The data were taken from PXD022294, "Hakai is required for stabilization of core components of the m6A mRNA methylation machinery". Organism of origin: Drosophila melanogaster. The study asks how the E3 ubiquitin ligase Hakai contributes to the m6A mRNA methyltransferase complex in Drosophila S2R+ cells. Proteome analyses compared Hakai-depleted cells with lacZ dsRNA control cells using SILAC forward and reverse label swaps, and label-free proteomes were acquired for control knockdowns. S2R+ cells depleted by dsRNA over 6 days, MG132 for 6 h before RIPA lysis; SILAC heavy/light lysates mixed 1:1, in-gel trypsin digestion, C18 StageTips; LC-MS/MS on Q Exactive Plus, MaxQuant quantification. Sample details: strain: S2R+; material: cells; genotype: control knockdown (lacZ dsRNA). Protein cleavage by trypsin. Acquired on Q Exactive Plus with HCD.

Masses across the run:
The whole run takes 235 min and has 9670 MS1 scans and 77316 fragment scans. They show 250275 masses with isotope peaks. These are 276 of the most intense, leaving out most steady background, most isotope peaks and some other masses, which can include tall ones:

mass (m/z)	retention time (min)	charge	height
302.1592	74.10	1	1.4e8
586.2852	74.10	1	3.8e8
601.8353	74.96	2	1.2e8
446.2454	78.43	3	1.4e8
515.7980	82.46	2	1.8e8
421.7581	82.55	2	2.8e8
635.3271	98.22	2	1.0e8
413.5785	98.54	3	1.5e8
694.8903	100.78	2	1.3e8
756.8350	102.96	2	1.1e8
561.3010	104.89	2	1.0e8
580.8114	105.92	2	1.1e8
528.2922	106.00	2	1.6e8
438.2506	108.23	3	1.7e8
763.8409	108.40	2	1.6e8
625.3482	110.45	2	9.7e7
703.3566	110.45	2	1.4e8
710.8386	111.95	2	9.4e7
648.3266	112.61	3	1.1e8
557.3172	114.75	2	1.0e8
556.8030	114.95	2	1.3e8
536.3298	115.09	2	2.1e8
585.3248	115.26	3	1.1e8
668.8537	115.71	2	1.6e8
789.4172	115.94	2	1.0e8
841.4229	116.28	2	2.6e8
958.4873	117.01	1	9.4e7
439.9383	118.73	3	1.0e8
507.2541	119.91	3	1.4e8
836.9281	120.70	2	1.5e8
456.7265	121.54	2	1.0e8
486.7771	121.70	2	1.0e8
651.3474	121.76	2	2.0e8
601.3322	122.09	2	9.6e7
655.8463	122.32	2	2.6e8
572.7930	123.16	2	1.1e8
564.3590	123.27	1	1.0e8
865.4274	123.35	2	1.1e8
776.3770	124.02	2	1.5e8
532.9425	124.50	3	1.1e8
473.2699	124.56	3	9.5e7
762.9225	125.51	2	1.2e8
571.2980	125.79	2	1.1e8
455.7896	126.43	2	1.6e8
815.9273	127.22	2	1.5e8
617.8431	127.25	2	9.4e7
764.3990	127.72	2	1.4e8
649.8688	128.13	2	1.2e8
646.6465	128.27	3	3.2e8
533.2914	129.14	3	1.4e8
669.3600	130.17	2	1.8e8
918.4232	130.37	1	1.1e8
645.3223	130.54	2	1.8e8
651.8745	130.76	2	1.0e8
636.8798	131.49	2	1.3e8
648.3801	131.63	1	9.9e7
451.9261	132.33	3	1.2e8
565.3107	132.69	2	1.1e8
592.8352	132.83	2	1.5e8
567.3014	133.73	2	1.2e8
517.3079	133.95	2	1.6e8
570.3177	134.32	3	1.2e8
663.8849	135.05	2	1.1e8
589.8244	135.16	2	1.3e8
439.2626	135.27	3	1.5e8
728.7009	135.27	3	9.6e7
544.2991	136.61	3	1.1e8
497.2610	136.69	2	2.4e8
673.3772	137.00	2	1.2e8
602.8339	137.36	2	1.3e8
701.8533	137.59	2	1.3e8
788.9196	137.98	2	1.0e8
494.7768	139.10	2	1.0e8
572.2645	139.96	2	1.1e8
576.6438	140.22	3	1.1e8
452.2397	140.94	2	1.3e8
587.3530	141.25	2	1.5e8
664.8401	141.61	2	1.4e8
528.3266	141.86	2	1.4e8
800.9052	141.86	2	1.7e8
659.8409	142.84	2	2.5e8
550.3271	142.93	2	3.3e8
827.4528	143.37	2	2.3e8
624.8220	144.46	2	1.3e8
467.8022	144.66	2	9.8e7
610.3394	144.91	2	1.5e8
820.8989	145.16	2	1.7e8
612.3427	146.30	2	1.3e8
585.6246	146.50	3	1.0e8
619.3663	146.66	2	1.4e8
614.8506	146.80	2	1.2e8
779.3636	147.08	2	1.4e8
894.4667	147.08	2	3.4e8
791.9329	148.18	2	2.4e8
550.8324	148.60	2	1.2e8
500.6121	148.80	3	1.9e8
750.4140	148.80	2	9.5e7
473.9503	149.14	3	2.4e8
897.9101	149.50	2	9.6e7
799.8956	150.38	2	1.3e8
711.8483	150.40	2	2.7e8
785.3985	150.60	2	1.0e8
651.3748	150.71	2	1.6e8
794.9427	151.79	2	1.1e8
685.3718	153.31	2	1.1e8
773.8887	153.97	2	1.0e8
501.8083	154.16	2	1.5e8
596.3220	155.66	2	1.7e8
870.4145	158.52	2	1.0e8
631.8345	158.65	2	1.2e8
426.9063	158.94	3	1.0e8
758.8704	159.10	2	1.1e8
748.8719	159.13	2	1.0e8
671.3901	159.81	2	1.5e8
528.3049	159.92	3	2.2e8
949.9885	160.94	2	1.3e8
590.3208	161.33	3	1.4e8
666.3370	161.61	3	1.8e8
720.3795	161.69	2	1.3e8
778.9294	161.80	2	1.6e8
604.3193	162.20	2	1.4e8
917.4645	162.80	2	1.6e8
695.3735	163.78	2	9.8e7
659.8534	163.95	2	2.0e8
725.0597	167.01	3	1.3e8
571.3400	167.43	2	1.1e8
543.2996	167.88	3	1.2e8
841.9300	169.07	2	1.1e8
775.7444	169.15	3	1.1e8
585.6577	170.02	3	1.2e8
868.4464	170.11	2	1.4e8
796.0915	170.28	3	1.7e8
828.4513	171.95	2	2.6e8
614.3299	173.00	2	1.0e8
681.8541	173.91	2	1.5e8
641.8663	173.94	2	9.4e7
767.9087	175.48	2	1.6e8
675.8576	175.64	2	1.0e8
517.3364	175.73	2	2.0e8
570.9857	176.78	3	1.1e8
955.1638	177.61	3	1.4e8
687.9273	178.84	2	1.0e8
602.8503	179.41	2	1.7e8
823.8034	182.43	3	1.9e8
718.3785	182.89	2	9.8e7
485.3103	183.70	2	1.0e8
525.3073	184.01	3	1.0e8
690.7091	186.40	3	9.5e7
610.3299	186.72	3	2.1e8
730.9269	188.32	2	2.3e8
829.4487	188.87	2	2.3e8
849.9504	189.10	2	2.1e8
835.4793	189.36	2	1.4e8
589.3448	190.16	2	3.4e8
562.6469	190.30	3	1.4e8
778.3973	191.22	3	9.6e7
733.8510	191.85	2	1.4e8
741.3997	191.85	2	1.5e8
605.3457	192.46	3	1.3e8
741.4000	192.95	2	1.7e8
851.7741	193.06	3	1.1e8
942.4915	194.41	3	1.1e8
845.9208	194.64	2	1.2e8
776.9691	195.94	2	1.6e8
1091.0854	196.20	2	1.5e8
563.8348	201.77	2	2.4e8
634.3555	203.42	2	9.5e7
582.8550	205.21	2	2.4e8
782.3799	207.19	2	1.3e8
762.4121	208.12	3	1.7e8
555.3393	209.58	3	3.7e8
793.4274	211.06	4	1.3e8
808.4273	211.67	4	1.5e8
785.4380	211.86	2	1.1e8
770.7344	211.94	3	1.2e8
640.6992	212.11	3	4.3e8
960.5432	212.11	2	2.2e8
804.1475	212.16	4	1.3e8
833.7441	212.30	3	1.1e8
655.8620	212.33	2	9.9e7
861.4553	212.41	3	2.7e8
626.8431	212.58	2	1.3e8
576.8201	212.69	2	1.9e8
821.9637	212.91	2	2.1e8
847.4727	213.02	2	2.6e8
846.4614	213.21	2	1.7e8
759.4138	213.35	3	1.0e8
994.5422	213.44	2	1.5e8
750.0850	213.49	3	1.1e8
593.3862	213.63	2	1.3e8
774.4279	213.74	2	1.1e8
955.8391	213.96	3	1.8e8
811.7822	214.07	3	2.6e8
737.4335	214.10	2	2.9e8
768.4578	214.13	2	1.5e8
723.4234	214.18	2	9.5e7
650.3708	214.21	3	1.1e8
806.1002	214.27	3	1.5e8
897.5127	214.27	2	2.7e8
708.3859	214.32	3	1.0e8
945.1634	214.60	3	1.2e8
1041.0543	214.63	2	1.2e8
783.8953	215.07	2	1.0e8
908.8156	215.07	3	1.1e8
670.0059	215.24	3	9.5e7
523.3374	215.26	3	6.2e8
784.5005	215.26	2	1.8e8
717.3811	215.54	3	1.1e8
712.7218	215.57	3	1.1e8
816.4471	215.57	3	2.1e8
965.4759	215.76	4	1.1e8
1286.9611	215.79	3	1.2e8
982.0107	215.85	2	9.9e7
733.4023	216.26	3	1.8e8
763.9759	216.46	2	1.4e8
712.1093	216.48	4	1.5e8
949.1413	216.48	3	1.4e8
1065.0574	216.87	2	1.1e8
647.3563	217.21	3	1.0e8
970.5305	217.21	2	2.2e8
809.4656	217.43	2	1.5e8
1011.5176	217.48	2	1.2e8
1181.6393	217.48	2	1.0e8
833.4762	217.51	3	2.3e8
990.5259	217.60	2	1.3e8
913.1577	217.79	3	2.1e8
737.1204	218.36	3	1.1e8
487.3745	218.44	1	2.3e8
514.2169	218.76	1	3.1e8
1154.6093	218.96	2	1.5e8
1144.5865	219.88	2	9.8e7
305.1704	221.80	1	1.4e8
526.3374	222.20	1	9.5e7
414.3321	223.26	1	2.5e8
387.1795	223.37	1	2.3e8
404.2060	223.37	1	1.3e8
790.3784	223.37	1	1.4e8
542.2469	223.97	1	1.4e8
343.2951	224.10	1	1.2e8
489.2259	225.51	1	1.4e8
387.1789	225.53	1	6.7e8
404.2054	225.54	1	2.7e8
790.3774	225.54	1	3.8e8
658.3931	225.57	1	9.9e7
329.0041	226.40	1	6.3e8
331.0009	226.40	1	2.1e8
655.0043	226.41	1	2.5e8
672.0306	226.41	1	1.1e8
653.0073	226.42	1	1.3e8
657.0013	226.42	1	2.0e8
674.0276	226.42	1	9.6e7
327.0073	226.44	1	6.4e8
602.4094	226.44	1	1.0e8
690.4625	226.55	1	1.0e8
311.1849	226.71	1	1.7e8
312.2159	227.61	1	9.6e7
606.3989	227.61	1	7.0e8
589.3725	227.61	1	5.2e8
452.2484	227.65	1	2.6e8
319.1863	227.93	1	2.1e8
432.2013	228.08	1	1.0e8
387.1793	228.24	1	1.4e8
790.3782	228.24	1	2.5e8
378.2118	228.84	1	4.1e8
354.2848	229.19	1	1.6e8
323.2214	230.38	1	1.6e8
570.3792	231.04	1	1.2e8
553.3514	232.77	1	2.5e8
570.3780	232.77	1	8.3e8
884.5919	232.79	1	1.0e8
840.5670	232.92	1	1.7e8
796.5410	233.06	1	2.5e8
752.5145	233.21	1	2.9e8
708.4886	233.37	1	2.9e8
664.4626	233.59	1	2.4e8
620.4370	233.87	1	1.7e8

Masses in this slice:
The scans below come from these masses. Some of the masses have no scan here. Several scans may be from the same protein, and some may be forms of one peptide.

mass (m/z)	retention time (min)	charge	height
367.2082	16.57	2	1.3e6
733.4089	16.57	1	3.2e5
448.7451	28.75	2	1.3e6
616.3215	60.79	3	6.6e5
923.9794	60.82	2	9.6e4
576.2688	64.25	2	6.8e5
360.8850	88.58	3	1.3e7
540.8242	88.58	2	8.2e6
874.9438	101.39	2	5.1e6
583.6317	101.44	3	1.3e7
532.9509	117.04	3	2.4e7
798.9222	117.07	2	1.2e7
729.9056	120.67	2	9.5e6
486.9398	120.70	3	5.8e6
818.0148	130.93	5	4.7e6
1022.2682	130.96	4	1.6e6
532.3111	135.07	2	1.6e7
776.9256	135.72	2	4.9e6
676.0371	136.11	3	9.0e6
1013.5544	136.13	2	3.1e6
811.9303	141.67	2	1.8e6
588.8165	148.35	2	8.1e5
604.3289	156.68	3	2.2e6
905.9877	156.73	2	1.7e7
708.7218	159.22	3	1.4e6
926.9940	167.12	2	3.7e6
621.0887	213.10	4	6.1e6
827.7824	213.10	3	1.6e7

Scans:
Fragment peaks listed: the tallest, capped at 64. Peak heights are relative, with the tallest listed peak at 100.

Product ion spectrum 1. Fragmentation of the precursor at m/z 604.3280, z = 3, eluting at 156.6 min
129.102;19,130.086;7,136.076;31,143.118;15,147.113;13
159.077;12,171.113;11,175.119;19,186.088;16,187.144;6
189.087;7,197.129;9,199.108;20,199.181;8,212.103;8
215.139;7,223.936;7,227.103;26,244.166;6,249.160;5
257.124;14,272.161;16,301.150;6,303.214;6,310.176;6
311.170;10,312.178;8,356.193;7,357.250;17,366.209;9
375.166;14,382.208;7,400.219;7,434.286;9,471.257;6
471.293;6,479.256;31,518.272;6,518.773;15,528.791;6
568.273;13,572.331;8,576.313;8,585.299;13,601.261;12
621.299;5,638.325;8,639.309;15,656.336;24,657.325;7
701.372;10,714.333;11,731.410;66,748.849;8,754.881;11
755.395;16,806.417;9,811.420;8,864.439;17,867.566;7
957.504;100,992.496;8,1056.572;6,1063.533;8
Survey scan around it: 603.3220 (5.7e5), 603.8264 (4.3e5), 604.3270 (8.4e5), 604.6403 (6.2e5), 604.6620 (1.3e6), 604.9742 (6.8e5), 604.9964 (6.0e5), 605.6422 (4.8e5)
Proposed sequence: ANAVSAAAVVPEPYNPLK [very high]
Annotated peaks:
y1: 147.113
y3: 357.250
y4: 471.293
y6: 731.410
y6^2+: 366.209
y8: 957.504
y8^2+: 479.256
y9: 1056.572
y9^2+: 528.791
b2: 186.088
b3: 257.124
b4: 356.193
b7: 585.299
b8: 656.336
y1-H2O: 129.102
y1-NH3: 130.086
b7-NH3: 568.273
b8-H2O: 638.325
b8-NH3: 639.309
int. AV-CO: 143.118
int. SA: 159.077
int. AV: 171.113
int. VP: 197.129
int. PE-CO: 199.108
int. NP: 212.103
int. PE: 227.103
int. SAAA: 301.150
int. PYN: 375.166
int. PEPYN: 601.261
immonium Y: 136.076

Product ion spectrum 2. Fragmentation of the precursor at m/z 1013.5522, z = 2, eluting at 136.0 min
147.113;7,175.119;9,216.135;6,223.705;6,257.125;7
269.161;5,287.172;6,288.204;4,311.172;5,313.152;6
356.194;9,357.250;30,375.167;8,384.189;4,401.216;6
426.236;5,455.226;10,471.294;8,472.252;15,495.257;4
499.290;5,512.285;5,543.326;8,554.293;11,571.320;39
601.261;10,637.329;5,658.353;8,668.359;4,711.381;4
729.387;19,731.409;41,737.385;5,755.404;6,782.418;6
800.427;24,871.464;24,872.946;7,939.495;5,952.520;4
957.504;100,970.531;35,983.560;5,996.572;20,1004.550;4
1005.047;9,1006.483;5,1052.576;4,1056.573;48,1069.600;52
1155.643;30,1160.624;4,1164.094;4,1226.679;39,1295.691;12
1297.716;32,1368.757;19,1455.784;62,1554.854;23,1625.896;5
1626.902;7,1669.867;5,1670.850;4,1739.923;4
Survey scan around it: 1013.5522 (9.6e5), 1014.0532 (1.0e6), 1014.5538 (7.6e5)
Compared with scan 1, this peptide measures about 215.13 Da heavier. Recurring here: scan 1's y1, y3, y4, y6, y8 and y9. Shifted by that mass: that scan's b2 to 401.216 (b4 here), b3 to 472.252 (b5 here), b4 to 571.320 (b6 here), b7 to 800.427 (b9 here), b8 to 871.464 (b10 here).
Proposed sequence: SKANAVSAAAVVPEPYNPLK [very high]
Annotated peaks:
y1: 147.113
y3: 357.250
y4: 471.294
y6: 731.409
y8: 957.504
y9: 1056.573
y10: 1155.643
y11: 1226.679
y12: 1297.716
y13: 1368.757
y14: 1455.784
y15: 1554.854
y16: 1625.896
y17: 1739.923
b2: 216.135
b3: 287.172
b4: 401.216
b5: 472.252
b6: 571.320
b7: 658.353
b8: 729.387
b9: 800.427
b10: 871.464
b11: 970.531
b12: 1069.600
b14: 1295.691
b17: 1669.867
y8-H2O: 939.495
b3-H2O: 269.161
b4-NH3: 384.189
b5-NH3: 455.226
b6-NH3: 554.293
b8-H2O: 711.381
b9-H2O: 782.418
b11-H2O: 952.520
b12-NH3: 1052.576
a6: 543.326
p-H2O^2+: 1004.550
p-NH3^2+: 1005.047
int. ANA: 257.125
int. ANAV: 356.194
int. PYN: 375.167
int. PEPYN: 601.261
y16 M+1: 1626.902

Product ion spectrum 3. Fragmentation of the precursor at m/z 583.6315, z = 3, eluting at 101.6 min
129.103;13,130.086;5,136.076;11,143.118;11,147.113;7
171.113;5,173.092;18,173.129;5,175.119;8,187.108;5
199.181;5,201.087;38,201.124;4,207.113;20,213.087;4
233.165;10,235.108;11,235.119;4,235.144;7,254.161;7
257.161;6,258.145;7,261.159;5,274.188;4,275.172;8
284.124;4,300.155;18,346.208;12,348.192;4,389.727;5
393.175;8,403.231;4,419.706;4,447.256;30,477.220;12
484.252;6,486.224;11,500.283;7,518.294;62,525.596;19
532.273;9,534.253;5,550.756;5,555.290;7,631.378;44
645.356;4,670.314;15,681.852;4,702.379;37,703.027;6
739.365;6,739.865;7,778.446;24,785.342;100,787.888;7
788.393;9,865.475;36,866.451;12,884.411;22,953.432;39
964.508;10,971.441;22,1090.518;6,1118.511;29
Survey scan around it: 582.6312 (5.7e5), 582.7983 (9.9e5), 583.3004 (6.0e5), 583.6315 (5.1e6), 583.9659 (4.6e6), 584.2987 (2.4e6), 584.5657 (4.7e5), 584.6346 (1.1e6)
Proposed sequence: RPETADDVSFIATAQK [very high]
Annotated peaks:
y1: 147.113
y2: 275.172
y3: 346.208
y4: 447.256
y5: 518.294
y6: 631.378
y7: 778.446
y7^2+: 389.727
y8: 865.475
b2: 254.161
b4: 484.252
b5: 555.290
b6: 670.314
b7: 785.342
b7^2+: 393.175
b8: 884.411
b9: 971.441
b9^2+: 486.224
b10: 1118.511
y1-H2O: 129.103
y1-NH3: 130.086
y2-H2O: 257.161
y2-NH3: 258.145
y5-H2O: 500.283
y14-H2O^2+: 739.365
y15-H2O^2+: 787.888
b9-H2O: 953.432
b9-H2O^2+: 477.220
b10-H2O^2+: 550.756
a10: 1090.518
int. TA: 173.092
int. VS: 187.108
int. SF-CO: 207.113
int. FI-CO: 233.165
int. SF: 235.108
int. FI: 261.159
int. SFI: 348.192
y14-H2O^2+ M+1: 739.865
y15-H2O^2+ M+1: 788.393

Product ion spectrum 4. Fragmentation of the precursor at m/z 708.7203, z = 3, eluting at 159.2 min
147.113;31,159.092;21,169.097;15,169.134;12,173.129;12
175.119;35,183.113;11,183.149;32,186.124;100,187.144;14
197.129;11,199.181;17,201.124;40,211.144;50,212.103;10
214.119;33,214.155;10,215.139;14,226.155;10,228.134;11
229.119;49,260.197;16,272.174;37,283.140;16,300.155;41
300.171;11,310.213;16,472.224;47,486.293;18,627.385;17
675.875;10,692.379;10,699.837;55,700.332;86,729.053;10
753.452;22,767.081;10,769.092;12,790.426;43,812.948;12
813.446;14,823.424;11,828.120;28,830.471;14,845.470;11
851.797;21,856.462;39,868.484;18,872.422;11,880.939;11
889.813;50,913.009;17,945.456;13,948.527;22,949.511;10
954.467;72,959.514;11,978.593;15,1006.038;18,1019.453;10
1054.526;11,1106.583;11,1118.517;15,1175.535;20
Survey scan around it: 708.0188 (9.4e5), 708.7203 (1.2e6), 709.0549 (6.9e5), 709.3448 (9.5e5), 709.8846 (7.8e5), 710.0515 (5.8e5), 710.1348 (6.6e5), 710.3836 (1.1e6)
Proposed sequence: LDALSNFHFTPKPVAPEIK [very high]
Annotated peaks:
y1: 147.113
y2: 260.197
y4: 486.293
y7: 753.452
y9: 978.593
y14^2+: 812.948
y15^2+: 856.462
y16^2+: 913.009
y17^2+: 948.527
y18^2+: 1006.038
b2: 229.119
b3: 300.155
a2: 201.124
y14^2+ M+1: 813.446

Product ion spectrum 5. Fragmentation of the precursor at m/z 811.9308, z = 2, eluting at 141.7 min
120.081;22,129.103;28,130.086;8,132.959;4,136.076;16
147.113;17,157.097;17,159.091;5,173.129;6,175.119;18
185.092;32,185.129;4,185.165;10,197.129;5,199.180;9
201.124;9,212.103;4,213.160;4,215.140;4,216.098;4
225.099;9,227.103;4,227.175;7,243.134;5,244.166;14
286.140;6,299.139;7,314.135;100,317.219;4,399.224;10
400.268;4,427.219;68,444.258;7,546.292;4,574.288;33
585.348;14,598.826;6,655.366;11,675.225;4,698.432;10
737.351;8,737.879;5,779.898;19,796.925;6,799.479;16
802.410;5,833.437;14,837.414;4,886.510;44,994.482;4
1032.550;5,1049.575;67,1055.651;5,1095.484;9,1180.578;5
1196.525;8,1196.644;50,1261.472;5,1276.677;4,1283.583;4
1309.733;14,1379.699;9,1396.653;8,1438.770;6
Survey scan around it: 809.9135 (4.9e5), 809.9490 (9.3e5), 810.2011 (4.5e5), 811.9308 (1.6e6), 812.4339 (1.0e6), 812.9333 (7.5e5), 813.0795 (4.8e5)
Proposed sequence: (+26.02)-SAELFYSTINARPK [high]
Annotated peaks:
y1: 147.113
y2: 244.166
y3: 400.268
y5: 585.348
y6: 698.432
y7: 799.479
y8: 886.510
y9: 1049.575
y10: 1196.644
y10^2+: 598.826
y11: 1309.733
y11^2+: 655.366
y12: 1438.770
b2: 185.092
b3: 314.135
b4: 427.219
b5: 574.288
b6: 737.351
b12: 1379.699
y1-H2O: 129.103
y1-NH3: 130.086
y9-NH3: 1032.550
a2: 157.097
a3: 286.140
a4: 399.224
a5: 546.292
int. TI-H2O: 197.129
int. TI: 215.140
int. EL: 243.134
immonium F: 120.081
immonium Y: 136.076

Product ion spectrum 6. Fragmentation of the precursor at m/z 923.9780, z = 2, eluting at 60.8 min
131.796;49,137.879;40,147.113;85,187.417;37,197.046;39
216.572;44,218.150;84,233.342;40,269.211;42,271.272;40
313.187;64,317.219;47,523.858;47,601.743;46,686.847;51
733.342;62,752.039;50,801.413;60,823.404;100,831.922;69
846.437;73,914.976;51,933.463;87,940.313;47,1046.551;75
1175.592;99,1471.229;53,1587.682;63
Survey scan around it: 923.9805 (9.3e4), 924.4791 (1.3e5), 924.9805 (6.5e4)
Proposed sequence: AIQSSGKELSGDQASAVAK [very high]
Annotated peaks:
y1: 147.113
y2: 218.150
y3: 317.219
y9: 846.437
y10: 933.463
y11: 1046.551
y12: 1175.592
y17^2+: 831.922
b3: 313.187
b8: 801.413
b14^2+: 686.847
y17-NH3^2+: 823.404
p-H2O^2+: 914.976

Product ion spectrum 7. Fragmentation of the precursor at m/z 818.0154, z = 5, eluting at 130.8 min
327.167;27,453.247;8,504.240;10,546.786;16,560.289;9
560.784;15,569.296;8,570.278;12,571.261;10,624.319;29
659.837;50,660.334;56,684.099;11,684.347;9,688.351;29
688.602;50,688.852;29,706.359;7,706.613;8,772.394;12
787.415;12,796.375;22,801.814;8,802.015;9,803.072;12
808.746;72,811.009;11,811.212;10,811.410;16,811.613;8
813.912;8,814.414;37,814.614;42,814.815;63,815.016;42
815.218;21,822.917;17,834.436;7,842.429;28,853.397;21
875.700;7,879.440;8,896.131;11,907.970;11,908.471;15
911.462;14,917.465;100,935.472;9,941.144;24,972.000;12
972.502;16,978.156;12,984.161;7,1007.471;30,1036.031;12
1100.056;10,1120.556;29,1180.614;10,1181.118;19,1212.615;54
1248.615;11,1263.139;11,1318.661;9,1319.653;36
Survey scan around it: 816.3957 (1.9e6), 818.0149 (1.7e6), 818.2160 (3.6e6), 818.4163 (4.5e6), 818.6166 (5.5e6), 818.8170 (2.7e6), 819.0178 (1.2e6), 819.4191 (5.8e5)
Proposed sequence: QPPQHPQGPGIQAPQTPQQQQFM(+15.99)QHSRPLAEVLGTGR [high]
Annotated peaks:
y15^2+: 834.436
y16^2+: 907.970
y17^2+: 972.000
y18^2+: 1036.031
y19^2+: 1100.056
y21^2+: 1212.615
y21^3+: 808.746
y22^2+: 1263.139
y22^3+: 842.429
y24^3+: 917.465
y25^3+: 941.144
b11^2+: 569.296
y21-CH4SO^2+: 1180.614
b5-H2O: 570.278
b5-NH3: 571.261
b7-NH3: 796.375
b8-NH3: 853.397
b10-NH3: 1007.471
b10-NH3^2+: 504.240
b11-NH3: 1120.556
b11-H2O^2+: 560.289
b11-NH3^2+: 560.784
b12-NH3: 1248.615
b12-H2O^2+: 624.319
b13-H2O: 1318.661
b13-NH3: 1319.653
b13-H2O^2+: 659.837
b13-NH3^2+: 660.334
b15-H2O^2+: 772.394
b16-H2O^2+: 822.917
b18-H2O^2+: 935.472
p-H2O^5+: 814.414
p-NH3^5+: 814.614
int. PQT: 327.167
p-NH3^5+ M+1: 814.815
p-NH3^5+ M+2: 815.016
p-NH3^5+ M+3: 815.218
y16^2+ M+1: 908.471
y17^2+ M+1: 972.502
y21-CH4SO^2+ M+1: 1181.118

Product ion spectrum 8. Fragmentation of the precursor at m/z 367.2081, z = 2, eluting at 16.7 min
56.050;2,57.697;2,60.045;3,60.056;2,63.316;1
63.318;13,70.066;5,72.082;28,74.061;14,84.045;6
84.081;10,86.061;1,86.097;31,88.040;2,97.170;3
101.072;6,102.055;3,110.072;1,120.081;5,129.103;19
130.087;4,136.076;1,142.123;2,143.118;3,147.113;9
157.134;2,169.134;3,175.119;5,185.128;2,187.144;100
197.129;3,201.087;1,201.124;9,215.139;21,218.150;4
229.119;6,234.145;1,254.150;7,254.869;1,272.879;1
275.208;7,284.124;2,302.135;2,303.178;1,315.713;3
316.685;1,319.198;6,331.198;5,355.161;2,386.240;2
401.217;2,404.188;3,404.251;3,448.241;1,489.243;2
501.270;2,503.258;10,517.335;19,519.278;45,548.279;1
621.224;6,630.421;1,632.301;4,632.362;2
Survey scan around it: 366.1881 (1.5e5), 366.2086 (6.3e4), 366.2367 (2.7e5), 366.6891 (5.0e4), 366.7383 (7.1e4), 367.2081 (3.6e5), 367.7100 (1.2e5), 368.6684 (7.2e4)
Proposed sequence: TIAETAK [high]; or TLAETAK [very low]
Mass alone cannot separate the I and L versions.
Annotated peaks (top candidate):
y1: 147.113
y2: 218.150
y3: 319.198
y4: 448.241
y5: 519.278
y6: 632.362
y6^2+: 316.685
b2: 215.139
y1-H2O: 129.103
y1-NH3: 130.087
y2-NH3: 201.124
y5-H2O: 501.270
b2-H2O: 197.129
a1: 74.061
a2: 187.144
int. IA-CO: 157.134
int. IA: 185.128
int. AE: 201.087
int. AET-H2O: 284.124
int. AET: 302.135
immonium E-H2O: 84.045
immonium K-NH3: 84.081
immonium L/I: 86.097
immonium E: 102.055

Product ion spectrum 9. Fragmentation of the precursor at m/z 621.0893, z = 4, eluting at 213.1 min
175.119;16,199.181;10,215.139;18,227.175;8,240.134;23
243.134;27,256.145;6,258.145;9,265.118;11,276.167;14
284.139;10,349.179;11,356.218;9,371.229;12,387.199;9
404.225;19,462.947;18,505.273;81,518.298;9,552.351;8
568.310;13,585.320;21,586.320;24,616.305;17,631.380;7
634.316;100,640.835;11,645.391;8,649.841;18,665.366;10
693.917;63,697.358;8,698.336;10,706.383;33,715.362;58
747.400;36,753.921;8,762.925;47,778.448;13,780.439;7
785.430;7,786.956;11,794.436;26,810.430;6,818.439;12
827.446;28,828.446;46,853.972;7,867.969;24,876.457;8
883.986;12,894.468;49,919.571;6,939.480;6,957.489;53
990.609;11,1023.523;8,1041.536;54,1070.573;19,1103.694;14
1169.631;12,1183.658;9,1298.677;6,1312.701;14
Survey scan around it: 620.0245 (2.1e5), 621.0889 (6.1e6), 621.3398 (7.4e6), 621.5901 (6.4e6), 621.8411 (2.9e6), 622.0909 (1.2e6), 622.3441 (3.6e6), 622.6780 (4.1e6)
Proposed sequence: KLENTELELLEKFFIETQTR [very high]
Annotated peaks:
y1: 175.119
y2: 276.167
y3: 404.225
y4: 505.273
y5: 634.316
y6: 747.400
y7: 894.468
y8: 1041.536
y9: 1169.631
y9^2+: 585.320
y10: 1298.677
y10^2+: 649.841
y11^2+: 706.383
y12^2+: 762.925
y13^2+: 827.446
y14^2+: 883.986
b3: 371.229
b5: 586.320
b6: 715.362
b7: 828.446
b8: 957.489
b9: 1070.573
b10: 1183.658
b11: 1312.701
b13^2+: 794.436
b14^2+: 867.969
y3-NH3: 387.199
y5-H2O: 616.305
y7-H2O: 876.457
y8-H2O: 1023.523
y10-H2O^2+: 640.835
y12-H2O^2+: 753.921
y13-H2O^2+: 818.439
b5-H2O: 568.310
b6-H2O: 697.358
b6-NH3: 698.336
b6-H2O^2+: 349.179
b7-H2O: 810.430
b8-H2O: 939.480
b13-H2O^2+: 785.430
int. LL-CO: 199.181
int. LE-CO: 215.139
int. LL: 227.175
int. EK-H2O: 240.134
int. LE: 243.134
int. EK: 258.145
int. LEL: 356.218
int. LEKF: 518.298

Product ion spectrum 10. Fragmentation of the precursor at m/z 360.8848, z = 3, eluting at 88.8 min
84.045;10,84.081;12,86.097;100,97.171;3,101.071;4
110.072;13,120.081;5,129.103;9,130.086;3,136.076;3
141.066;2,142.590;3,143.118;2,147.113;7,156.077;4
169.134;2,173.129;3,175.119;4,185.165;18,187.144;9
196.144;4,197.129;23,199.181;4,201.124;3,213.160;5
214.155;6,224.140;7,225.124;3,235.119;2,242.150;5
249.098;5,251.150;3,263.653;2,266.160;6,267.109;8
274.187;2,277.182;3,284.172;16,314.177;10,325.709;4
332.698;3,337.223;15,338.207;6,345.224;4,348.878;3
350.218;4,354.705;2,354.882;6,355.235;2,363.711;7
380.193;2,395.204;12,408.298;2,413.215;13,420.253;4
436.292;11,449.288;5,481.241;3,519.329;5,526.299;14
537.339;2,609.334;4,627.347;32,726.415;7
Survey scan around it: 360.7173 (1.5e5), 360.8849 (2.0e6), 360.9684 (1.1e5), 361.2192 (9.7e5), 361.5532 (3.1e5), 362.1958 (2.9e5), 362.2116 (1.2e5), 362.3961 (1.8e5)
Proposed sequence: QLLVTIEHK [very high]
Annotated peaks:
y1: 147.113
y2: 284.172
y2^2+: 142.590
y3: 413.215
y4: 526.299
y4^2+: 263.653
y5: 627.347
y5^2+: 314.177
y6: 726.415
y6^2+: 363.711
y7^2+: 420.253
b2: 242.150
b3: 355.235
y1-H2O: 129.103
y1-NH3: 130.086
y2-H2O: 266.160
y3-H2O: 395.204
y5-H2O: 609.334
y6-H2O^2+: 354.705
b2-H2O: 224.140
b2-NH3: 225.124
b3-H2O: 337.223
b3-NH3: 338.207
b4-H2O: 436.292
b5-H2O: 537.339
a1: 101.071
a2: 214.155
p-H2O^3+: 354.882
int. VT-CO: 173.129
int. LV-CO: 185.165
int. VT: 201.124
int. LV: 213.160
int. EH-H2O: 249.098
int. EH: 267.109
int. IEH: 380.193
int. TIEH: 481.241
immonium E-H2O: 84.045
immonium K-NH3: 84.081
immonium L/I: 86.097
immonium H: 110.072

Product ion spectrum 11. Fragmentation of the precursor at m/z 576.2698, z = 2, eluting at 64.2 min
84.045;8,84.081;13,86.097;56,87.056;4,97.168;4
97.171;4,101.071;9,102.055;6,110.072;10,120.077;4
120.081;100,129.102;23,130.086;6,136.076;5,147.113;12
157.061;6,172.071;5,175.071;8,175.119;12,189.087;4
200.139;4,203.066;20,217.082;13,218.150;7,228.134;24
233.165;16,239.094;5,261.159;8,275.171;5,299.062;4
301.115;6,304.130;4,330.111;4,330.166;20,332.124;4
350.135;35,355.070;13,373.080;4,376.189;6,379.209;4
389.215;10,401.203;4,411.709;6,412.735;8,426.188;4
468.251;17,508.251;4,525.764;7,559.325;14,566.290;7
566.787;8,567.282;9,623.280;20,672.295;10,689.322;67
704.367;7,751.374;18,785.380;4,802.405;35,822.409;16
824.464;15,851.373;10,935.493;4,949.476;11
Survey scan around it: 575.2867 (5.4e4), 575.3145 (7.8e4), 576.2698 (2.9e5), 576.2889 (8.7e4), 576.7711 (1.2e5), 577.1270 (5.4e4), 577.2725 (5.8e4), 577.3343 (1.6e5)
Proposed sequence: SDFLNGENGAK [very high]
Annotated peaks:
y1: 147.113
y2: 218.150
y3: 275.171
y4: 389.215
y7: 689.322
y8: 802.405
y9: 949.476
b2: 203.066
b3: 350.135
y1-H2O: 129.102
y1-NH3: 130.086
y2-H2O: 200.139
y7-NH3: 672.295
y8-NH3: 785.380
b3-H2O: 332.124
a2: 175.071
int. NG: 172.071
int. LN: 228.134
int. FL-CO: 233.165
int. FL: 261.159
int. NGE: 301.115
int. DFL: 376.189
immonium E-H2O: 84.045
immonium K-NH3: 84.081
immonium L/I: 86.097
immonium N: 87.056
immonium E: 102.055
immonium F: 120.081

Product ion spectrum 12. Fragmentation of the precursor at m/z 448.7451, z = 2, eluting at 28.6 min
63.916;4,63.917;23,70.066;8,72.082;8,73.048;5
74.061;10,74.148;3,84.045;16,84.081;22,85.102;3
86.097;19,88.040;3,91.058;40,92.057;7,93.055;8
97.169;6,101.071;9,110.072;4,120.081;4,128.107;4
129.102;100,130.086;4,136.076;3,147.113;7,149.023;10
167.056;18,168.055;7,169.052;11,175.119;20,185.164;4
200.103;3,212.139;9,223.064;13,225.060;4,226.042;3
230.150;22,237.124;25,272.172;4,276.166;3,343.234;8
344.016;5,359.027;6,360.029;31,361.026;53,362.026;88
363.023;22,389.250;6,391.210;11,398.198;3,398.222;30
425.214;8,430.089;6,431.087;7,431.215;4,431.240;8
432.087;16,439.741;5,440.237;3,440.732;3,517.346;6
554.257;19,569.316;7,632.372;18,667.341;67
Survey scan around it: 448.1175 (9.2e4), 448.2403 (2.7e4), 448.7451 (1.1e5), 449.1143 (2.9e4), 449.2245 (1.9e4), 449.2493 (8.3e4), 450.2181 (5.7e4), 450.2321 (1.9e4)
Proposed sequence: TKLESYR [very high]
Annotated peaks:
y1: 175.119
y3: 425.214
y4: 554.257
y5: 667.341
y6^2+: 398.222
b2: 230.150
b3: 343.234
b2-H2O: 212.139
a1: 74.061
p-H2O^2+: 439.741
p-NH3^2+: 440.237
immonium E-H2O: 84.045
immonium K-NH3: 84.081
immonium L/I: 86.097
immonium Y: 136.076

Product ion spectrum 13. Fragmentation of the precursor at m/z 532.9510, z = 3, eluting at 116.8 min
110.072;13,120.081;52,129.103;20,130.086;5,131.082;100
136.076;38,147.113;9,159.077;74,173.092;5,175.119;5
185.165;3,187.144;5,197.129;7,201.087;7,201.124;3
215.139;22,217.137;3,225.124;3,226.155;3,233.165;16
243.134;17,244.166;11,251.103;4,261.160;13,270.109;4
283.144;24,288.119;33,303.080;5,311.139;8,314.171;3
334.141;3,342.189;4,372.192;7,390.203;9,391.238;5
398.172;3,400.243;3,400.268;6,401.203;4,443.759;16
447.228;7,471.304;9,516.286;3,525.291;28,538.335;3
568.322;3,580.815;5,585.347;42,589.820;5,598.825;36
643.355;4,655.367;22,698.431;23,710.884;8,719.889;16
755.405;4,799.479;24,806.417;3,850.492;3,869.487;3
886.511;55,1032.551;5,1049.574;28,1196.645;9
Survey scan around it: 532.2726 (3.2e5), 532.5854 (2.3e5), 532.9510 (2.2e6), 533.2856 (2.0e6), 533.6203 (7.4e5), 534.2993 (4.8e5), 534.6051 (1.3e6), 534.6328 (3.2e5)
Relative to scan 5, this peptide measures about 26.02 Da lighter. The peaks in common include scan 5's y5, y6, y7, y8, y9, y10, y10^2+ and y11^2+. Moved by the same mass: scan 5's b2 to 159.077, b3 to 288.119, b4 to 401.203.
Proposed sequence: SAELFYSTINARPK [very high]
Annotated peaks:
y1: 147.113
y2: 244.166
y3: 400.268
y4: 471.304
y5: 585.347
y6: 698.431
y7: 799.479
y7^2+: 400.243
y8: 886.511
y8^2+: 443.759
y9: 1049.574
y9^2+: 525.291
y10: 1196.645
y10^2+: 598.825
y11^2+: 655.367
y12^2+: 719.889
y13^2+: 755.405
b2: 159.077
b3: 288.119
b4: 401.203
y1-H2O: 129.103
y1-NH3: 130.086
y2-H2O: 226.155
y5-NH3: 568.322
y7-H2O^2+: 391.238
y8-NH3: 869.487
y9-NH3: 1032.551
y9-H2O^2+: 516.286
y10-H2O^2+: 589.820
y12-H2O^2+: 710.884
b3-H2O: 270.109
a2: 131.082
int. AE-CO: 173.092
int. TI-CO: 187.144
int. TI-H2O: 197.129
int. AE: 201.087
int. TI: 215.139
int. EL-H2O: 225.124
int. LF-CO: 233.165
int. EL: 243.134
int. YS: 251.103
int. LF: 261.160
int. FY-CO: 283.144
int. FY: 311.139
int. AEL: 314.171
int. NAR: 342.189
int. ELF-H2O: 372.192
int. ELF: 390.203
int. FYS: 398.172
immonium F: 120.081
immonium Y: 136.076

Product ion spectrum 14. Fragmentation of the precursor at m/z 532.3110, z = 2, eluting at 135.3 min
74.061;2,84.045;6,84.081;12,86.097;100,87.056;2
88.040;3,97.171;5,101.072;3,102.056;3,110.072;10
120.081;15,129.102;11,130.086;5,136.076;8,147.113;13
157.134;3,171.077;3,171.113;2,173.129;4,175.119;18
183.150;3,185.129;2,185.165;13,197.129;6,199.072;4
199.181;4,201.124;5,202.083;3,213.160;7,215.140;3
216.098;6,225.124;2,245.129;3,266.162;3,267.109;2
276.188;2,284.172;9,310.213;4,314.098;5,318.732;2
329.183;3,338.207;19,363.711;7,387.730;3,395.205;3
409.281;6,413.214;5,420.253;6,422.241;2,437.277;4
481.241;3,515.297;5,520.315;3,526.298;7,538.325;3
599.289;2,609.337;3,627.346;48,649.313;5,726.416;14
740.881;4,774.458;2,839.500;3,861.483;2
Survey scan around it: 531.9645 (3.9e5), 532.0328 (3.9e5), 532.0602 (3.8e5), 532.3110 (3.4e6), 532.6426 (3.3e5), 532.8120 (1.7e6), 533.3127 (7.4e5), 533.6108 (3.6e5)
Compared with scan 10, this peptide measures about 17.03 Da lighter. Shared peaks include that scan's y1, y2, y3, y4, y5, y6, y6^2+ and y7^2+. Moved by the same mass: scan 10's b2 to 225.124, b3 to 338.207.
Proposed sequence: (-17.03)-QLLVTIEHK [very high]
Annotated peaks:
y1: 147.113
y2: 284.172
y3: 413.214
y4: 526.298
y5: 627.346
y6: 726.416
y6^2+: 363.711
y7: 839.500
y7^2+: 420.253
b2: 225.124
b3: 338.207
b4: 437.277
b5: 538.325
y1-H2O: 129.102
y1-NH3: 130.086
y2-H2O: 266.162
y3-H2O: 395.205
y5-H2O: 609.337
b5-H2O: 520.315
a1: 84.045
a2: 197.129
a3: 310.213
a4: 409.281
int. VT-CO: 173.129
int. LV-CO: 185.165
int. VT: 201.124
int. LV: 213.160
int. TI: 215.140
int. EH: 267.109
int. TIEH: 481.241
immonium T: 74.061
immonium K-NH3: 84.081
immonium L/I: 86.097
immonium Q: 101.072
immonium E: 102.056
immonium H: 110.072

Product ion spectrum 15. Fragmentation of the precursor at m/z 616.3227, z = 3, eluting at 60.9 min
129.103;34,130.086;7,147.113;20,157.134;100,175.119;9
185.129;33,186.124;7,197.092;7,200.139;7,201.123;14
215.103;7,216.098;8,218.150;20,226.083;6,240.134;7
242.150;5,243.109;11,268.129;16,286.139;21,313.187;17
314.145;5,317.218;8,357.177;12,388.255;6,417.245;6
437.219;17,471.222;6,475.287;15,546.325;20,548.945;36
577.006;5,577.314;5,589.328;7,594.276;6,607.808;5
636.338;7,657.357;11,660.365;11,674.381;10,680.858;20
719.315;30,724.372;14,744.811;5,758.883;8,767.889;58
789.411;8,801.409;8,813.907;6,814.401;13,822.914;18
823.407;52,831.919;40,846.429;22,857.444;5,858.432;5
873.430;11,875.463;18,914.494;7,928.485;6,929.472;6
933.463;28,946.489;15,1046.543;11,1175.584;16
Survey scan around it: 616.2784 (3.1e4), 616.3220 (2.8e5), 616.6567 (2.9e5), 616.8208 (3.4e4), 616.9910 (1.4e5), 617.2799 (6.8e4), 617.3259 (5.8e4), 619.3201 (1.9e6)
Same neutral mass as scan 6, in a different charge state and at about the same time. The peaks in common include scan 6's y1, y2, y3, y9, y10, y11, y12 and y17^2+.
Proposed sequence: AIQSSGKELSGDQASAVAK [very high]
Annotated peaks:
y1: 147.113
y2: 218.150
y3: 317.218
y4: 388.255
y5: 475.287
y6: 546.325
y7: 674.381
y8: 789.411
y9: 846.429
y10: 933.463
y11: 1046.543
y12: 1175.584
y14^2+: 680.858
y15^2+: 724.372
y16^2+: 767.889
y17^2+: 831.919
b2: 185.129
b3: 313.187
b8: 801.409
b9: 914.494
y1-H2O: 129.103
y1-NH3: 130.086
y2-H2O: 200.139
y2-NH3: 201.123
y7-NH3: 657.357
y16-H2O^2+: 758.883
y17-H2O^2+: 822.914
y17-NH3^2+: 823.407
a2: 157.134
int. GK: 186.124
int. QS: 216.098
int. IQ: 242.150

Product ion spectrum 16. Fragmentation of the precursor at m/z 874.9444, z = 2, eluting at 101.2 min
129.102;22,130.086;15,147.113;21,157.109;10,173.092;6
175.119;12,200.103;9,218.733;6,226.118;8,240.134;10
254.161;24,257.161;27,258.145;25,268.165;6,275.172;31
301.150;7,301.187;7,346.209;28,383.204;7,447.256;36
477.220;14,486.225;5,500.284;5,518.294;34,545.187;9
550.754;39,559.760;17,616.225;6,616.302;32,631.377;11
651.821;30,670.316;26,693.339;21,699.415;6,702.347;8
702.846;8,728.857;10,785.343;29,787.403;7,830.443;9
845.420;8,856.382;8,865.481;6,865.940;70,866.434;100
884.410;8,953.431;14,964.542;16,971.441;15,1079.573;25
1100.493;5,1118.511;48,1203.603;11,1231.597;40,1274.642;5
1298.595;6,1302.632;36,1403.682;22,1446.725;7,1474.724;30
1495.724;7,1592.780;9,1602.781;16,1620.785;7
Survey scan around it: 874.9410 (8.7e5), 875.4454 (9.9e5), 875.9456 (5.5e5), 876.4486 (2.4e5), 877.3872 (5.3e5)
Same neutral mass as scan 3, in a different charge state and at about the same time. Shared peaks include scan 3's b10, y1, y2, y3, y4, y5, y6 and y8.
Proposed sequence: RPETADDVSFIATAQK [very high]
Annotated peaks:
y1: 147.113
y2: 275.172
y3: 346.209
y4: 447.256
y5: 518.294
y6: 631.377
y8: 865.481
y9: 964.542
y10: 1079.573
y14: 1495.724
y15: 1592.780
b2: 254.161
b3: 383.204
b6: 670.316
b7: 785.343
b8: 884.410
b9: 971.441
b9^2+: 486.225
b10: 1118.511
b10^2+: 559.760
b11: 1231.597
b11^2+: 616.302
b12: 1302.632
b12^2+: 651.821
b13: 1403.682
b13^2+: 702.347
b14: 1474.724
b15: 1602.781
y1-H2O: 129.102
y1-NH3: 130.086
y2-H2O: 257.161
y2-NH3: 258.145
y5-H2O: 500.284
b9-H2O: 953.431
b9-H2O^2+: 477.220
b10-H2O: 1100.493
b10-H2O^2+: 550.754
b13-H2O^2+: 693.339
b14-H2O^2+: 728.857
a11: 1203.603
a12: 1274.642
a14: 1446.725
p-H2O^2+: 865.940
p-NH3^2+: 866.434
int. TA: 173.092
int. AQ: 200.103
int. TAQ: 301.150
b13^2+ M+1: 702.846

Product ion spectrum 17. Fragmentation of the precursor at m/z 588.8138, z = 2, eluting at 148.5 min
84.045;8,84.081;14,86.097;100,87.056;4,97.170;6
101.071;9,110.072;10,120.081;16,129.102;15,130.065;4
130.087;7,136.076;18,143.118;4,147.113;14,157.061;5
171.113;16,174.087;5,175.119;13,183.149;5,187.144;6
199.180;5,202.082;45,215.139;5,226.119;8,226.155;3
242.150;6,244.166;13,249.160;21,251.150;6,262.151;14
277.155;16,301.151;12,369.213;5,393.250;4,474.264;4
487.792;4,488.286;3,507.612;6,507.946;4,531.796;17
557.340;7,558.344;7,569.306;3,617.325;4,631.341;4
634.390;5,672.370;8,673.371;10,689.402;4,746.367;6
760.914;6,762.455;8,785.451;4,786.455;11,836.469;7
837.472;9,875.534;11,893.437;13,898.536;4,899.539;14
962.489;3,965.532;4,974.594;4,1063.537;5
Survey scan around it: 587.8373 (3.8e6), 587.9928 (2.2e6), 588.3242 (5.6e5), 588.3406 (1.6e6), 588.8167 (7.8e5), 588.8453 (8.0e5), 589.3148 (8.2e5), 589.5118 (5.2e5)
Proposed sequence: LGIFEEELAR [very high]
Annotated peaks:
y1: 175.119
y4: 488.286
y5: 617.325
y6: 746.367
y7: 893.437
y9: 1063.537
b2: 171.113
a2: 143.118
immonium E-H2O: 84.045
immonium L/I: 86.097
immonium F: 120.081

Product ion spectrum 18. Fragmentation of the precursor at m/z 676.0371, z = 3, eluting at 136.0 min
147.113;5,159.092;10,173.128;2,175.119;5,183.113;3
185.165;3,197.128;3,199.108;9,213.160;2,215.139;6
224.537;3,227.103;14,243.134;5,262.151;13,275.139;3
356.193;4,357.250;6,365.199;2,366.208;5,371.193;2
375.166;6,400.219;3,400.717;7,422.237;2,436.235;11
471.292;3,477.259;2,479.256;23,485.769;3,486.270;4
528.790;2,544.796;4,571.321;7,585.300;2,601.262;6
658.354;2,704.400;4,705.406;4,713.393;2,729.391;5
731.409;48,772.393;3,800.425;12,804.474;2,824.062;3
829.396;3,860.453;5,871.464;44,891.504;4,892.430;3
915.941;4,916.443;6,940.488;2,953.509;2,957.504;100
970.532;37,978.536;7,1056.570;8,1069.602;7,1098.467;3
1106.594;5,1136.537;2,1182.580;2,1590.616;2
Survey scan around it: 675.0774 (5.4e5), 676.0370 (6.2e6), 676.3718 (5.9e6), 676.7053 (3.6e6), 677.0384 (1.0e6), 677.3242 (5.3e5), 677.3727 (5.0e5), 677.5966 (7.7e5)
Same neutral mass as scan 2, in a different charge state and at about the same time. Shared peaks include that scan's b11, b12, y1, y3, y4, y6, y8 and y9.
Proposed sequence: SKANAVSAAAVVPEPYNPLK [very high]
Annotated peaks:
y1: 147.113
y3: 357.250
y4: 471.292
y6: 731.409
y6^2+: 366.208
y7: 860.453
y8: 957.504
y8^2+: 479.256
y9: 1056.570
y9^2+: 528.790
b6: 571.321
b7: 658.354
b8: 729.391
b8^2+: 365.199
b9: 800.425
b9^2+: 400.717
b10: 871.464
b10^2+: 436.235
b11: 970.532
b11^2+: 485.769
b12: 1069.602
b2-NH3: 199.108
b8-H2O^2+: 356.193
b11-NH3: 953.509
b11-NH3^2+: 477.259
int. VP: 197.128
int. PE: 227.103
int. PYN: 375.166
int. PYNPL: 585.300
int. PEPYN: 601.262

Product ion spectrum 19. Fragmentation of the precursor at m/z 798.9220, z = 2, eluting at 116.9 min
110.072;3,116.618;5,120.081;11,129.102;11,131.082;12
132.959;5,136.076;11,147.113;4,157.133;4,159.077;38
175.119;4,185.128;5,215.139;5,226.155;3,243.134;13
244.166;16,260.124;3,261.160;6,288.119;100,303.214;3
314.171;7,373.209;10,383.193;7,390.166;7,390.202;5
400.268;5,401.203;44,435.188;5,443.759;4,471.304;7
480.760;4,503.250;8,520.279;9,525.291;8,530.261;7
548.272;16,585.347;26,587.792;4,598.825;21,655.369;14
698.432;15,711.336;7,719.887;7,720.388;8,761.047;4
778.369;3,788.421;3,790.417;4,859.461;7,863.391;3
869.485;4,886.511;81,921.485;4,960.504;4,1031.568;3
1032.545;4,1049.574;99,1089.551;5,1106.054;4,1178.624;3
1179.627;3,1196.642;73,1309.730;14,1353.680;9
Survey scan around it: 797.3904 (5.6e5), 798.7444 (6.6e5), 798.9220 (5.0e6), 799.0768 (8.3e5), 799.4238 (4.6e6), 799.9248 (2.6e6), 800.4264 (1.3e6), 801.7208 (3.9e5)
The same neutral mass as scan 13, at another charge and at about the same time. The peaks in common include scan 13's y8, y8^2+, y9, y9^2+, y10, y10^2+, y11^2+ and y12^2+.
Proposed sequence: SAELFYSTINARPK [very high]
Annotated peaks:
y1: 147.113
y2: 244.166
y3: 400.268
y4: 471.304
y5: 585.347
y6: 698.432
y8: 886.511
y8^2+: 443.759
y9: 1049.574
y9^2+: 525.291
y10: 1196.642
y10^2+: 598.825
y11: 1309.730
y11^2+: 655.369
y12^2+: 719.887
b2: 159.077
b3: 288.119
b4: 401.203
b5: 548.272
b6: 711.336
b12: 1353.680
y1-H2O: 129.102
y2-H2O: 226.155
y8-NH3: 869.485
y9-H2O: 1031.568
y9-NH3: 1032.545
y10-H2O: 1178.624
b4-H2O: 383.193
b5-H2O: 530.261
a2: 131.082
a3: 260.124
a4: 373.209
a5: 520.279
p-NH3^2+: 790.417
int. TI: 215.139
int. EL: 243.134
int. LF: 261.160
int. AEL: 314.171
int. ELF: 390.202
immonium F: 120.081
immonium Y: 136.076
y12^2+ M+1: 720.388
y10-H2O M+1: 1179.627

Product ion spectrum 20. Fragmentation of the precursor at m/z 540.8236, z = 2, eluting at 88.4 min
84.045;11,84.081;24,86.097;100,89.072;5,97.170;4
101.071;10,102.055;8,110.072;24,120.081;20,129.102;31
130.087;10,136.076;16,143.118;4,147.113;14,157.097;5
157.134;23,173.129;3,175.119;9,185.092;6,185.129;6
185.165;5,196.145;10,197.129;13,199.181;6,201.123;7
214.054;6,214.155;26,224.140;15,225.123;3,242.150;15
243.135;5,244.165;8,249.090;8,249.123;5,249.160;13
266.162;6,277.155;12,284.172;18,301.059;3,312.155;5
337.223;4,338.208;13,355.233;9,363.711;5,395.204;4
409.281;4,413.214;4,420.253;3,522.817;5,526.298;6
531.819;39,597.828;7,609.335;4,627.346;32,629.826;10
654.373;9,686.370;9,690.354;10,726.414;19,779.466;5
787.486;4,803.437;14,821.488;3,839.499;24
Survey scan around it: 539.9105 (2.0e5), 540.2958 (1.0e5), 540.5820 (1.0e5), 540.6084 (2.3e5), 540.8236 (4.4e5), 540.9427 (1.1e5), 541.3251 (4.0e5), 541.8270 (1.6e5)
Same neutral mass as scan 10, at another charge and at about the same time. The peaks in common include that scan's y1, y2, y3, y4, y5, y6, y6^2+ and y7^2+.
Proposed sequence: QLLVTIEHK [very high]
Annotated peaks:
y1: 147.113
y2: 284.172
y3: 413.214
y4: 526.298
y5: 627.346
y6: 726.414
y6^2+: 363.711
y7: 839.499
y7^2+: 420.253
b2: 242.150
b3: 355.233
y1-H2O: 129.102
y1-NH3: 130.087
y2-H2O: 266.162
y3-H2O: 395.204
y5-H2O: 609.335
y7-H2O: 821.488
b2-H2O: 224.140
b2-NH3: 225.123
b3-H2O: 337.223
b3-NH3: 338.208
b7-H2O: 779.466
a1: 101.071
a2: 214.155
p-H2O^2+: 531.819
int. VT-CO: 173.129
int. VT: 201.123
int. IE: 243.135
immonium E-H2O: 84.045
immonium K-NH3: 84.081
immonium L/I: 86.097
immonium E: 102.055
immonium H: 110.072

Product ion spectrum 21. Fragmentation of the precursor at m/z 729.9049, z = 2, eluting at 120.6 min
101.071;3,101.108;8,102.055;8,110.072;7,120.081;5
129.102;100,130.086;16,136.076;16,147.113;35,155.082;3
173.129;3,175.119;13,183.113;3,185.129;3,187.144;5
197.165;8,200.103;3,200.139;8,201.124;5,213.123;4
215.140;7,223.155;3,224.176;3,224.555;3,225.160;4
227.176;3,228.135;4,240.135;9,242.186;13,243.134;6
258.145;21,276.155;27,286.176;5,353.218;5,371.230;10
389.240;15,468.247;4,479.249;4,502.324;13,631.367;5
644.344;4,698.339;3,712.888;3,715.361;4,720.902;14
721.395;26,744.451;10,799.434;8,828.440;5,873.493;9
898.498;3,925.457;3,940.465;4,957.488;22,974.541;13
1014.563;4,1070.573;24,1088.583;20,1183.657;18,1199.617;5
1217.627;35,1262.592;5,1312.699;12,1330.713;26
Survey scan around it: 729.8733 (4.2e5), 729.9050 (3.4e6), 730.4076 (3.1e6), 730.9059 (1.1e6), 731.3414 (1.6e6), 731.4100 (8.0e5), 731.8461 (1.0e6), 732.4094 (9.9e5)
Relative to scan 9, this peptide measures about 1022.53 Da lighter. The peaks in common include scan 9's b3, b6, b7, b8, b9, b10 and b11.
Proposed sequence: KLENTELELLEK [very high]
Annotated peaks:
y1: 147.113
y2: 276.155
y3: 389.240
y4: 502.324
y5: 631.367
y6: 744.451
y7: 873.493
y8: 974.541
y9: 1088.583
y10: 1217.627
y11: 1330.713
b2: 242.186
b3: 371.230
b6: 715.361
b7: 828.440
b8: 957.488
b8^2+: 479.249
b9: 1070.573
b10: 1183.657
b11: 1312.699
y1-H2O: 129.102
y1-NH3: 130.086
y2-H2O: 258.145
y10-H2O: 1199.617
b2-H2O: 224.176
b2-NH3: 225.160
b3-H2O: 353.218
b4-NH3: 468.247
b6-NH3: 698.339
b8-NH3: 940.465
a1: 101.108
p-H2O^2+: 720.902
p-NH3^2+: 721.395
int. LE-CO: 215.140
int. LL: 227.176
int. LE: 243.134
immonium E: 102.055

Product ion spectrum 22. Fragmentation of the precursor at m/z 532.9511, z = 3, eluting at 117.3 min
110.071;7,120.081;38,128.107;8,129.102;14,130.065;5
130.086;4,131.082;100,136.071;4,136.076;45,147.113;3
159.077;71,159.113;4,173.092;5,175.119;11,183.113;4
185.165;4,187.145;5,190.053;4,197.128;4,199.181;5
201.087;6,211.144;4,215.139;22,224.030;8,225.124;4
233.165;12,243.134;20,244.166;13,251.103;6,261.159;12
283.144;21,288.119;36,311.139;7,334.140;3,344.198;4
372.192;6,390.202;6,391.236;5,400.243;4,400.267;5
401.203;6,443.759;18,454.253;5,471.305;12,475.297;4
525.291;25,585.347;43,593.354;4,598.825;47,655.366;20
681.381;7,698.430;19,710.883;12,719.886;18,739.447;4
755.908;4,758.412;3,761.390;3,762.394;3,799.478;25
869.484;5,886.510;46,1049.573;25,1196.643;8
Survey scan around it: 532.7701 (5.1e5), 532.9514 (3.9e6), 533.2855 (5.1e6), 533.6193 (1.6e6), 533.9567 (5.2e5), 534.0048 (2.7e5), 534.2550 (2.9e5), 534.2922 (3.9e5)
The same precursor as scan 13 and at about the same time. Recurring here: that scan's y8, y8^2+, y9, y9^2+, y10, y10^2+, y11^2+ and y12^2+.
Proposed sequence: SAELFYSTINARPK [very high]
Annotated peaks:
y1: 147.113
y2: 244.166
y3: 400.267
y4: 471.305
y5: 585.347
y6: 698.430
y7: 799.478
y7^2+: 400.243
y8: 886.510
y8^2+: 443.759
y9: 1049.573
y9^2+: 525.291
y10: 1196.643
y10^2+: 598.825
y11^2+: 655.366
y12^2+: 719.886
b2: 159.077
b3: 288.119
b4: 401.203
y1-H2O: 129.102
y1-NH3: 130.086
y7-H2O^2+: 391.236
y8-NH3: 869.484
y12-H2O^2+: 710.883
a2: 131.082
int. AE-CO: 173.092
int. TI-CO: 187.145
int. TI-H2O: 197.128
int. AE: 201.087
int. TI: 215.139
int. EL-H2O: 225.124
int. LF-CO: 233.165
int. EL: 243.134
int. YS: 251.103
int. LF: 261.159
int. FY-CO: 283.144
int. FY: 311.139
int. ELF-H2O: 372.192
int. ELF: 390.202
immonium F: 120.081
immonium Y: 136.076

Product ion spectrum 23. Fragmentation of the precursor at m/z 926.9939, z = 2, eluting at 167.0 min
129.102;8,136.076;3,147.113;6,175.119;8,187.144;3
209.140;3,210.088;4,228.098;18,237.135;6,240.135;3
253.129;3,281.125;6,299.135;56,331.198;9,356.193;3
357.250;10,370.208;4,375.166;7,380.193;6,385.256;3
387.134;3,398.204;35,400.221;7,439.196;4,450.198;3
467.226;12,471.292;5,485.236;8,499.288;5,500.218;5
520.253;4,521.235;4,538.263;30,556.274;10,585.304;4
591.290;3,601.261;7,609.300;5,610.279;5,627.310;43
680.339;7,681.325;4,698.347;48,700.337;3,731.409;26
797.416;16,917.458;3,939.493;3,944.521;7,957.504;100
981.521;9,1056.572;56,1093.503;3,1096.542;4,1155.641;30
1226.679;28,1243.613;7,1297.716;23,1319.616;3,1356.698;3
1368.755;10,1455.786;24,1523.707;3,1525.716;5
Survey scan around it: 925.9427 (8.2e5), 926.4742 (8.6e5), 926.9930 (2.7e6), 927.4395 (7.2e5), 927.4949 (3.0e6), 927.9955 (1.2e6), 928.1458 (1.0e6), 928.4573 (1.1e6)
Against scan 1, the neutral mass is about 42.01 Da heavier. The peaks in common include scan 1's y1, y3, y4, y6, y8 and y9. Shifted by that mass: that scan's b2 to 228.098, b3 to 299.135, b4 to 398.204, b7 to 627.310, b8 to 698.347.
Proposed sequence: (+42.01)-ANAVSAAAVVPEPYNPLK [moderate]
Annotated peaks:
y1: 147.113
y3: 357.250
y4: 471.292
y6: 731.409
y8: 957.504
y9: 1056.572
y10: 1155.641
y11: 1226.679
y12: 1297.716
y13: 1368.755
y14: 1455.786
b2: 228.098
b3: 299.135
b4: 398.204
b5: 485.236
b6: 556.274
b7: 627.310
b8: 698.347
b9: 797.416
y1-H2O: 129.102
y8-H2O: 939.493
b2-H2O: 210.088
b3-H2O: 281.125
b4-H2O: 380.193
b5-H2O: 467.226
b6-H2O: 538.263
b7-H2O: 609.300
b7-NH3: 610.279
b8-H2O: 680.339
b8-NH3: 681.325
a4: 370.208
int. PYN: 375.166
int. PYNPL: 585.304
int. PEPYN: 601.261
immonium Y: 136.076

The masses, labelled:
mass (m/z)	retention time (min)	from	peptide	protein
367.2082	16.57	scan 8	TIAETAK	Capr (or a close relative)
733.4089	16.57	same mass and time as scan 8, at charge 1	TIAETAK	Capr (or a close relative)
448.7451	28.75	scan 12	TKLESYR	Capr
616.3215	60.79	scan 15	AIQSSGKELSGDQASAVAK	Capr
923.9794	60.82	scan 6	AIQSSGKELSGDQASAVAK	Capr
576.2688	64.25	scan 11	SDFLNGENGAK	Capr
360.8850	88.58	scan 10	QLLVTIEHK	Capr
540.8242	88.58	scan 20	QLLVTIEHK	Capr
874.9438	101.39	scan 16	RPETADDVSFIATAQK	Capr
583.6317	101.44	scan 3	RPETADDVSFIATAQK	Capr
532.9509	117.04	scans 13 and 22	SAELFYSTINARPK	Capr
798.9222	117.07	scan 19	SAELFYSTINARPK	Capr
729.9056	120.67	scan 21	KLENTELELLEK	Capr
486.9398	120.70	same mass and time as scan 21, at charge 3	KLENTELELLEK	Capr
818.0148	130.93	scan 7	QPPQHPQGPGIQAPQTPQQQQFM(+15.99)QHSRPLAEVLGTGR	Capr
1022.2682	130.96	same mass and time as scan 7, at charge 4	QPPQHPQGPGIQAPQTPQQQQFM(+15.99)QHSRPLAEVLGTGR	Capr
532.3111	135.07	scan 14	(-17.03)-QLLVTIEHK	Capr
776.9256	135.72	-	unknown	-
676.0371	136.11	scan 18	SKANAVSAAAVVPEPYNPLK	Capr
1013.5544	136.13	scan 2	SKANAVSAAAVVPEPYNPLK	Capr
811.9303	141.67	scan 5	(+26.02)-SAELFYSTINARPK	Capr
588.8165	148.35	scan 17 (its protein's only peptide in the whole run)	LGIFEEELAR	wts (rests on one peptide)
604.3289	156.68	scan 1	ANAVSAAAVVPEPYNPLK	Capr
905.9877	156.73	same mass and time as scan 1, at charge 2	ANAVSAAAVVPEPYNPLK	Capr
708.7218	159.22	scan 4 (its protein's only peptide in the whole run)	LDALSNFHFTPKPVAPEIK	U3 small nucleolar ribonucleoprotein protein MPP10 (Q9VLK1) (rests on one peptide)
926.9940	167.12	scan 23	(+42.01)-ANAVSAAAVVPEPYNPLK (uncertain)	Capr, if the peptide is right
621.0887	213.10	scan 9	KLENTELELLEKFFIETQTR	Capr
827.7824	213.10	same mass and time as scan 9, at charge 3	KLENTELELLEKFFIETQTR	Capr

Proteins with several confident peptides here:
- Scans 1, 2, 3, 5, 6, 7, 8, 9, 10, 11, 12, 13, 14, 15, 16, 18, 19, 20, 21 and 22: 12 peptides of Caprin homolog (Capr, Q9I7D3). These scans cover residues 91-119, 128-153, 194-200, 221-281 and 495-531 of its 961 residues. 1 of the peptides could also come from a close relative. Scan 23 may belong here too.